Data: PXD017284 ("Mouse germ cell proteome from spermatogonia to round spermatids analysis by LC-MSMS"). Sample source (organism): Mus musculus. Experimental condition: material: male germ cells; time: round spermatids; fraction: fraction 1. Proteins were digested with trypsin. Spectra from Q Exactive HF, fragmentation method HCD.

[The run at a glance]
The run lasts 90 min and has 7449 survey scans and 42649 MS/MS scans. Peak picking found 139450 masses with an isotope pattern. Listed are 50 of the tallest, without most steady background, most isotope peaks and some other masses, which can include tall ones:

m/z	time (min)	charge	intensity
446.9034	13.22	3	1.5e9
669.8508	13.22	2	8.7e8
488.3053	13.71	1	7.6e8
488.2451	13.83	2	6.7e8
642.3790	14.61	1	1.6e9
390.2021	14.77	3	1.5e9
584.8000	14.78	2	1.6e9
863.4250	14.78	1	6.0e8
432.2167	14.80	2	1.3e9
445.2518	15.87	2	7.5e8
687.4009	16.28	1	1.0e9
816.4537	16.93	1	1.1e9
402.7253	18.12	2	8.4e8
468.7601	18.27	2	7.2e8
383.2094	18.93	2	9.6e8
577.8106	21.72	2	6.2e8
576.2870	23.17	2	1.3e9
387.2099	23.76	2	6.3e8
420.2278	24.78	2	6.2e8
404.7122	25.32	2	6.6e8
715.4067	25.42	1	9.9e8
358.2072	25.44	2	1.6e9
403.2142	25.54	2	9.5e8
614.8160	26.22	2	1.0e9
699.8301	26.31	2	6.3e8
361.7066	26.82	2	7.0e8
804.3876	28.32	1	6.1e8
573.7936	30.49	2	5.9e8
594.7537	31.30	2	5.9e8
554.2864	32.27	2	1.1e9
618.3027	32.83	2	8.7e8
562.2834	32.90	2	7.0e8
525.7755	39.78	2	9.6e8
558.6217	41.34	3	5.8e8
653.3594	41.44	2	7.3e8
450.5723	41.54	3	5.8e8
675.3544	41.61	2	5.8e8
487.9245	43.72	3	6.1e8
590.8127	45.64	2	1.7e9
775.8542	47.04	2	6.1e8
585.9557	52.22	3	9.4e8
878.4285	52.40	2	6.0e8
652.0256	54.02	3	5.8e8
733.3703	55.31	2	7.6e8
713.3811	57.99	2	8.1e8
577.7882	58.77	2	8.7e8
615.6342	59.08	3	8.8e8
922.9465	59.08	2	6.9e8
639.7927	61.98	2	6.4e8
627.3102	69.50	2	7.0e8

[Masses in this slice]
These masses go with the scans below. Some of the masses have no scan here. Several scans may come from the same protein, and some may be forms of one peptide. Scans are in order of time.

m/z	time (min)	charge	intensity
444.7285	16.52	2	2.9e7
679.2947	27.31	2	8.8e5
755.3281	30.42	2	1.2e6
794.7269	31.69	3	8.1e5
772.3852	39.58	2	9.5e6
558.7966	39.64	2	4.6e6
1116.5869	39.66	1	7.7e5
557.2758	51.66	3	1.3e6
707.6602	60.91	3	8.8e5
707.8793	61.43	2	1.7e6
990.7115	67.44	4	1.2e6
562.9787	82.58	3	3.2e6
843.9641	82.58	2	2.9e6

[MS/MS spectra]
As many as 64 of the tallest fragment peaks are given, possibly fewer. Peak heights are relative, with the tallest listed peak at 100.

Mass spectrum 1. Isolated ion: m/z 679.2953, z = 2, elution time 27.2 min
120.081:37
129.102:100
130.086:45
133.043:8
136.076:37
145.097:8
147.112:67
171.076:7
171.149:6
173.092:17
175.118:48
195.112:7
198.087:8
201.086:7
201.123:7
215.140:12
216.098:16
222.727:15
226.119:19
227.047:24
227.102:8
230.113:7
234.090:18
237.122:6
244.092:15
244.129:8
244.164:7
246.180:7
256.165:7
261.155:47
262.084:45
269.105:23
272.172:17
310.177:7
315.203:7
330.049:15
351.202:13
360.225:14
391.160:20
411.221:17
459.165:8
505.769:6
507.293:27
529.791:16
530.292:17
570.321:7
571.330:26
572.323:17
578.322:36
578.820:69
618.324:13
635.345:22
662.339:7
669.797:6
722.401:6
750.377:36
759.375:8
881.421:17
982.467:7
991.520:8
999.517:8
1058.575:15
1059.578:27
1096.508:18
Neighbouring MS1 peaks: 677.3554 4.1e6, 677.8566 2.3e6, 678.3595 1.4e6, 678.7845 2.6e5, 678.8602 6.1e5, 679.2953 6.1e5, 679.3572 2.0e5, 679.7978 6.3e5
Ranked matches:
1. TC[Carbamidomethyl]NTMN[Deamidated]QFVNK (very high)
From: COP9 signalosome complex subunit 6 (Cops6, O88545)
Matched peaks: 120.081 imm F, 129.102 y1-H2O, 130.086 y1-NH3, 133.043 imm C(cam), 147.112 y1, 234.090 a2, 244.129 y2-NH3, 261.155 y2, 262.084 b2, 360.225 y3, 391.160 internal-N[Deamidated]QF, 459.165 b4-H2O, 507.293 y4, 618.324 y5-NH3, 635.345 y5, 750.377 y6, 881.421 y7, 982.467 y8, 1096.508 y9

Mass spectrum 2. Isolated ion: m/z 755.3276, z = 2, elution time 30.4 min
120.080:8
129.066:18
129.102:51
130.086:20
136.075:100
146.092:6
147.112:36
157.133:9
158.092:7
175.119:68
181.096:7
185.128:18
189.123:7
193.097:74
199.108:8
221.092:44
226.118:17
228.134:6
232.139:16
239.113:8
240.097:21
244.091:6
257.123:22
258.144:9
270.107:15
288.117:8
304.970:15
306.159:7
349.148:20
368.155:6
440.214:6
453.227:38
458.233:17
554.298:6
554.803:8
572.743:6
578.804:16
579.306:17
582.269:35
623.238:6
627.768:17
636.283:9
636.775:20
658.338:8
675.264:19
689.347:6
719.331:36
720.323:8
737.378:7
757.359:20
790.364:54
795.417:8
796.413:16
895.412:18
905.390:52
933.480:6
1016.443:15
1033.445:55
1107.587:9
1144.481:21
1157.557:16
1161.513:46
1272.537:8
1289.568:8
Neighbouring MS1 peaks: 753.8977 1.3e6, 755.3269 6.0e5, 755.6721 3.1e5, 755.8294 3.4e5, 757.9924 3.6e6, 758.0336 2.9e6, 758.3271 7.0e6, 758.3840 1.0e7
Ranked matches:
1. GYQQQDAHEFMR (very high)
From: Ubiquitin carboxyl-terminal hydrolase 3 (Usp3, Q91W36)
Matched peaks: 120.080 imm F, 136.075 imm Y, 158.092 y1-NH3, 175.119 y1, 193.097 a2, 221.092 b2, 244.091 internal-QD, 257.123 internal-QQ, 306.159 y2, 349.148 b3, 453.227 y3, 572.743 y9-NH3++, 582.269 y4, 636.283 y10-H2O++, 636.775 y10-NH3++, 719.331 y5, 790.364 y6, 905.390 y7, 1033.445 y8, 1144.481 y9-NH3, 1161.513 y9, 1272.537 y10-NH3, 1289.568 y10

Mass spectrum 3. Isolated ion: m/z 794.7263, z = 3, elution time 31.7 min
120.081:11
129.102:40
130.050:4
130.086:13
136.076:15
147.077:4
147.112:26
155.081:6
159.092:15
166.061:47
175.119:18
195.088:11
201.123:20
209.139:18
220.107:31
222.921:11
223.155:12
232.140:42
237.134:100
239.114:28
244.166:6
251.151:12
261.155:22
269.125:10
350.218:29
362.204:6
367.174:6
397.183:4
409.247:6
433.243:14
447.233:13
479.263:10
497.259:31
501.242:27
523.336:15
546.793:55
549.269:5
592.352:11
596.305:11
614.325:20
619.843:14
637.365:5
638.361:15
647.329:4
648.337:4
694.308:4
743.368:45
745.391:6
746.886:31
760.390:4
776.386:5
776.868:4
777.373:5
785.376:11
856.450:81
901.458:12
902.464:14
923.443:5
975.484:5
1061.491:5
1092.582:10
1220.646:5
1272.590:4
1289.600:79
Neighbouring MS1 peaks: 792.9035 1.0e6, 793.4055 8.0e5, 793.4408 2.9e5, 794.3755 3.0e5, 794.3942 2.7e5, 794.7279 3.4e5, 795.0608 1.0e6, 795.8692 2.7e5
Ranked matches: no peptide assigned

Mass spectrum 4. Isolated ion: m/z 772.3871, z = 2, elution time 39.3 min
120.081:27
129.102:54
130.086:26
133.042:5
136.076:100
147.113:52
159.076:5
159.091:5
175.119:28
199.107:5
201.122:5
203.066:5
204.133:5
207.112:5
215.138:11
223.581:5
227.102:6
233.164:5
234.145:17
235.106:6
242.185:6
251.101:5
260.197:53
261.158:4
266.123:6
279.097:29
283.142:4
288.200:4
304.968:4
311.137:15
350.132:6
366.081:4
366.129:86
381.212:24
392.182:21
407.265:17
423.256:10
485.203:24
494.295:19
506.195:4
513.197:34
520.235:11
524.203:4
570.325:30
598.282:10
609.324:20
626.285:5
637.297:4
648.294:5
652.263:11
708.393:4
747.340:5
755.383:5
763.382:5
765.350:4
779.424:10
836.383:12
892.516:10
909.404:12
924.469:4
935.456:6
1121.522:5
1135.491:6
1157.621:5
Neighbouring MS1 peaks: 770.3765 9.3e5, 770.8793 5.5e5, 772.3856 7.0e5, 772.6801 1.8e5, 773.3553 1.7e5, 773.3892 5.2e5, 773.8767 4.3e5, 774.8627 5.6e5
Ranked matches:
1. EEQHQLAVN[Deamidated]AYLK (very high)
From: Eukaryotic translation initiation factor 3 subunit A (Eif3a, P23116)
Matched peaks: 129.102 y1-H2O, 130.086 y1-NH3, 136.076 imm Y, 147.113 y1, 242.185 y2-H2O, 260.197 y2, 350.132 internal-N[Deamidated]AY, 423.256 y3, 494.295 y4, 506.195 b4-H2O, 524.203 b4, 609.324 y5, 652.263 b5, 708.393 y6, 747.340 b6-H2O, 763.382 parent-H2O++, 765.350 b6, 779.424 y7, 836.383 b7, 892.516 y8, 935.456 b8, 1121.522 b10, 1157.621 y10

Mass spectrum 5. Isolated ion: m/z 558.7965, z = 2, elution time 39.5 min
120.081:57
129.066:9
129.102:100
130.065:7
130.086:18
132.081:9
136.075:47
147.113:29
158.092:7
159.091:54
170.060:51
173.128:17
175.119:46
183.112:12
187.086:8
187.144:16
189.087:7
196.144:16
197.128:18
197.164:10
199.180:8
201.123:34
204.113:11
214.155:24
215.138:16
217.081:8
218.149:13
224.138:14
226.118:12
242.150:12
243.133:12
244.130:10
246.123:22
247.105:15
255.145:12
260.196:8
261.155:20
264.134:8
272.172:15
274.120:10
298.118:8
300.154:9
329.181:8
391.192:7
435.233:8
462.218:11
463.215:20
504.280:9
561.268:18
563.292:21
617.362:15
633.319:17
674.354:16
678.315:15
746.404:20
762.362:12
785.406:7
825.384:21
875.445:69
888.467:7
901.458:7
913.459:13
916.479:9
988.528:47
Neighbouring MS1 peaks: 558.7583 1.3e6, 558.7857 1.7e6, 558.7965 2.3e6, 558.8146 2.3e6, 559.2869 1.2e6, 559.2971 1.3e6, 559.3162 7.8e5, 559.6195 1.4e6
Ranked matches:
1. QLLEGISDNK (very high)
From: Dynein regulatory complex subunit 5 (Tcte1, A6H639)
Matched peaks: 129.102 y1-H2O, 130.086 y1-NH3, 147.113 y1, 214.155 a2, 224.138 b2-H2O, 242.150 b2, 244.130 y2-NH3, 261.155 y2, 300.154 internal-LEG, 463.215 y4, 633.319 y6, 762.362 y7, 875.445 y8, 988.528 y9
Likely co-fragmented peptide: QYFDQYPR (2+, m/z 558.76): 175.119 y1, 272.172 y2, 435.233 y3, 563.292 y4, 678.315 y5, 825.384 y6

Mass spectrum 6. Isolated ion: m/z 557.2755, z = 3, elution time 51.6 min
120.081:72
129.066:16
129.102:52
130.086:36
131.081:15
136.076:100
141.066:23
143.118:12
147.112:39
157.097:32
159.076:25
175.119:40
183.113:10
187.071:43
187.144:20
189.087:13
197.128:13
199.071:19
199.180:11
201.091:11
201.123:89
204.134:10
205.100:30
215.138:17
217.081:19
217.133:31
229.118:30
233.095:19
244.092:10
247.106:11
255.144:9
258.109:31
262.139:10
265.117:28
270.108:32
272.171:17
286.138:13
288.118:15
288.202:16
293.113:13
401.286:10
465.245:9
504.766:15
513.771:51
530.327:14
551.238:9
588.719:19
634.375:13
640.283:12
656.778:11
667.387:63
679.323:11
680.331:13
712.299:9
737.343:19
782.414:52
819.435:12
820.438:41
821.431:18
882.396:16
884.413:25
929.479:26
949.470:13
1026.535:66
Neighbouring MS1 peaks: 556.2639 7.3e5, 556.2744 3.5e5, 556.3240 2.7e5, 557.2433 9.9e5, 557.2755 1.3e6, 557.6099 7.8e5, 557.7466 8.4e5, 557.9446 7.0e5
Ranked matches:
1. ASEAGEVPFN[Deamidated]HEILR (very high)
From: COP9 signalosome complex subunit 6 (Cops6, O88545)
Matched peaks: 120.081 imm F, 131.081 a2, 141.066 b2-H2O, 159.076 b2, 175.119 y1, 258.109 internal-EAG, 270.108 b3-H2O, 286.138 internal-GEV, 288.118 b3, 288.202 y2, 401.286 y3, 465.245 y7++, 504.766 y8-H2O++, 513.771 y8++, 530.327 y4, 667.387 y5, 782.414 y6, 929.479 y7, 1026.535 y8

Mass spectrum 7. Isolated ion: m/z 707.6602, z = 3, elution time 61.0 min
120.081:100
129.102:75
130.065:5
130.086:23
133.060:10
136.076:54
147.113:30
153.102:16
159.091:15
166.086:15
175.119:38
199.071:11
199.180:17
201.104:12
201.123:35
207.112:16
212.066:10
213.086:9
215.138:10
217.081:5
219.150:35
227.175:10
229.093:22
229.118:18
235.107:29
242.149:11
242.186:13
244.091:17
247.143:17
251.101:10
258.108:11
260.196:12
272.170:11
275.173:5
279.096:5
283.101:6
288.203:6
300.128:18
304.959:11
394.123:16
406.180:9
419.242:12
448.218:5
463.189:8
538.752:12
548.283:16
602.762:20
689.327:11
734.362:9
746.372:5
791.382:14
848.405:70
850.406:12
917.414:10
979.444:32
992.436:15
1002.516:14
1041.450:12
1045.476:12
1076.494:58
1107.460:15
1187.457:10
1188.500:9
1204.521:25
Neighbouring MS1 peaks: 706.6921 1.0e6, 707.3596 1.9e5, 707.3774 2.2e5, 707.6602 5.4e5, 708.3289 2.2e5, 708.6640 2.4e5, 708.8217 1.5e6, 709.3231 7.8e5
Ranked matches:
1. LKN[Deamidated]TSEQDQPMGGWEMIR (high)
From: Lamin-B1 (Lmnb1, P14733)
Matched peaks: 159.091 imm W, 175.119 y1, 242.186 b2, 288.203 y2, 419.242 y3, 538.752 y9++, 548.283 y4, 734.362 y5, 791.382 y6, 848.405 y7, 917.414 b8, 979.444 y8, 1045.476 b9, 1076.494 y9

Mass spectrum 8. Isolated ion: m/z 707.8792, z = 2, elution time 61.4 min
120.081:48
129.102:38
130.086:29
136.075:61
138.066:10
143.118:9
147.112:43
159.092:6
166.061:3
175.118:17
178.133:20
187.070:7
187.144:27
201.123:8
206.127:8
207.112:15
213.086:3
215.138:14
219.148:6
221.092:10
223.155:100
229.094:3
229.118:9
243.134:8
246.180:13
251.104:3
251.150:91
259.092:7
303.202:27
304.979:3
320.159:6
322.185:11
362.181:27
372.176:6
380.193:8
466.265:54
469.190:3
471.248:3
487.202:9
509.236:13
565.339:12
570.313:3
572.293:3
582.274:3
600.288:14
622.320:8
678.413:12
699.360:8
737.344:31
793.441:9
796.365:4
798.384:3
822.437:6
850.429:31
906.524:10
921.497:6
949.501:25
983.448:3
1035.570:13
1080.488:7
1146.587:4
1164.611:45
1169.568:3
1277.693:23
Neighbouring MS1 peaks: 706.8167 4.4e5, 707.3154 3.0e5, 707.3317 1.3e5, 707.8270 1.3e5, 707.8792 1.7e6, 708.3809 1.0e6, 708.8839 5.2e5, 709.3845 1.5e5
Ranked matches:
1. HLEELDLVYGVK (very high)
From: Dynein regulatory complex subunit 5 (Tcte1, A6H639)
Matched peaks: 129.102 y1-H2O, 130.086 y1-NH3, 136.075 imm Y, 147.112 y1, 201.123 internal-LD-CO, 215.138 internal-LE-CO, 221.092 internal-YG, 223.155 a2, 229.118 internal-LD, 243.134 internal-LE, 246.180 y2, 251.150 b2, 259.092 internal-EE, 303.202 y3, 320.159 internal-VYG, 362.181 b3-H2O, 372.176 internal-LEE, 380.193 b3, 466.265 y4, 487.202 internal-EELD, 509.236 b4, 565.339 y5, 622.320 b5, 678.413 y6, 699.360 parent-NH3++, 737.344 b6, 793.441 y7, 822.437 a7, 850.429 b7, 906.524 y8, 921.497 a8, 949.501 b8, 1035.570 y9, 1164.611 y10, 1277.693 y11

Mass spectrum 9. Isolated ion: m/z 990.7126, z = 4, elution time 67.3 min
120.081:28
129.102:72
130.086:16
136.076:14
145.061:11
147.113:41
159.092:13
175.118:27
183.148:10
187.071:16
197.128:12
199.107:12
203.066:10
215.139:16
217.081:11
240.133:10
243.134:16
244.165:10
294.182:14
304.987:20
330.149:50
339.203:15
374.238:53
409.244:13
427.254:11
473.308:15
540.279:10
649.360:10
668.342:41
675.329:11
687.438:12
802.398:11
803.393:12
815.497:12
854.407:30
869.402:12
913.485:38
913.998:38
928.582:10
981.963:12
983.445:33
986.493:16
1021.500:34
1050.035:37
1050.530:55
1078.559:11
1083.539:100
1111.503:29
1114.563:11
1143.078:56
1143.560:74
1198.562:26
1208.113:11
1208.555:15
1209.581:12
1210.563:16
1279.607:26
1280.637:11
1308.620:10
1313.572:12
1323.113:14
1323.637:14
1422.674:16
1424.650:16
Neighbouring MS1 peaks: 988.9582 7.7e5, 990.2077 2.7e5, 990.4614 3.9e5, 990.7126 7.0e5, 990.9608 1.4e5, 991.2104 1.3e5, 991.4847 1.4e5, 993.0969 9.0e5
Ranked matches:
1. MPTPLQGEEQSDSGSEGEGSEPEKDHYQLQTLVGGLK with an M+2 precursor (very high)
From: Dynein regulatory complex subunit 5 (Tcte1, A6H639)
Matched peaks: 129.102 y1-H2O, 130.086 y1-NH3, 136.076 imm Y, 145.061 internal-SG, 147.113 y1, 187.071 internal-GE, 197.128 internal-TL-H2O, 199.107 internal-PT, 203.066 internal-SD, 215.139 internal-TL, 217.081 internal-SE, 330.149 b3, 339.203 internal-PLQ, 374.238 y4, 409.244 internal-PTPL, 473.308 y5, 540.279 b5, 668.342 b6, 687.438 y7, 815.497 y8, 854.407 b8, 913.485 y16++, 928.582 y9, 983.445 b9, 1050.035 y19++, 1050.530 y19++ 13C, 1111.503 b10, 1114.563 y20++, 1143.078 y21++, 1279.607 y24++, 1313.572 b12

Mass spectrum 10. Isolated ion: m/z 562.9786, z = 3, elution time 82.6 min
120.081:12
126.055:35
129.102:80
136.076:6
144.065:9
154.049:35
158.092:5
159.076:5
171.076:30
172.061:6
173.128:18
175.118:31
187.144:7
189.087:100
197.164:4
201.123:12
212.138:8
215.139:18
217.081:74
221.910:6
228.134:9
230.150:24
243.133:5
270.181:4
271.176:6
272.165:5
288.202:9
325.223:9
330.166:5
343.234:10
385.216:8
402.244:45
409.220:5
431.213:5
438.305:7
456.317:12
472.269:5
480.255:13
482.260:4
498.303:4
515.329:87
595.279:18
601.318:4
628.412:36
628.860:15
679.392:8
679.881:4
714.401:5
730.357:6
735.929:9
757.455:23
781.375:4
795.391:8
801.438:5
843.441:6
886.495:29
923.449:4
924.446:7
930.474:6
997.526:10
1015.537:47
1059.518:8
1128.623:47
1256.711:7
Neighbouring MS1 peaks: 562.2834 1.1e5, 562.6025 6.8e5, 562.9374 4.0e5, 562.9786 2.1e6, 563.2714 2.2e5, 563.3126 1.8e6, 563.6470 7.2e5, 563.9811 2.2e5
Ranked matches:
1. SELTKLEEEILNLR (very high)
From: Tumor protein D52-like 3 (Trpd52l3, Q9CQ14)
Matched peaks: 158.092 y1-NH3, 175.118 y1, 187.144 internal-LT-CO, 189.087 a2, 212.138 internal-TK-H2O, 215.139 internal-LT, 217.081 b2, 228.134 internal-LN, 230.150 internal-TK, 243.133 internal-EL, 271.176 y2-NH3, 288.202 y2, 325.223 internal-LTK-H2O, 330.166 b3, 343.234 internal-LTK, 385.216 y3-NH3, 402.244 y3, 431.213 b4, 456.317 internal-LTKL, 498.303 y4-NH3, 515.329 y4, 628.412 y5, 628.860 y10++, 679.392 y11++, 735.929 y12++, 757.455 y6, 801.438 b7, 886.495 y7, 930.474 b8, 997.526 y8-H2O, 1015.537 y8, 1059.518 b9, 1128.623 y9, 1256.711 y10

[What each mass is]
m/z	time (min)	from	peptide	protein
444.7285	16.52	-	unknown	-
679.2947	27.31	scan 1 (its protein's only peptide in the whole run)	TC[Carbamidomethyl]NTMN[Deamidated]QFVNK	Cops6 (rests on one peptide)
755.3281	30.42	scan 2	GYQQQDAHEFMR	Usp3
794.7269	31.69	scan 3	unknown	-
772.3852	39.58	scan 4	EEQHQLAVN[Deamidated]AYLK	Eif3a
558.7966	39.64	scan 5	QLLEGISDNK	Tcte1
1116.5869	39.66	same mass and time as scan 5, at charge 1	QLLEGISDNK	Tcte1
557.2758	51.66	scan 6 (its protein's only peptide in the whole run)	ASEAGEVPFN[Deamidated]HEILR	Cops6 (rests on one peptide)
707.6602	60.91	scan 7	LKN[Deamidated]TSEQDQPMGGWEMIR	Lmnb1
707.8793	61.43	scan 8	HLEELDLVYGVK	Tcte1
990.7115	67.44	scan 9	MPTPLQGEEQSDSGSEGEGSEPEKDHYQLQTLVGGLK with an M+2 precursor	Tcte1
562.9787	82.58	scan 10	SELTKLEEEILNLR	Trpd52l3
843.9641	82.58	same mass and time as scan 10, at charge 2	SELTKLEEEILNLR	Trpd52l3

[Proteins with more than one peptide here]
- Scans 1 and 6: 2 peptides of COP9 signalosome complex subunit 6 (Cops6, O88545). These scans cover residues 241-255 and 295-305 of its 324 residues.
- Scans 5, 8 and 9: 3 peptides of Dynein regulatory complex subunit 5 (Tcte1, A6H639). These scans cover residues 200-248 and 435-444 of its 498 residues.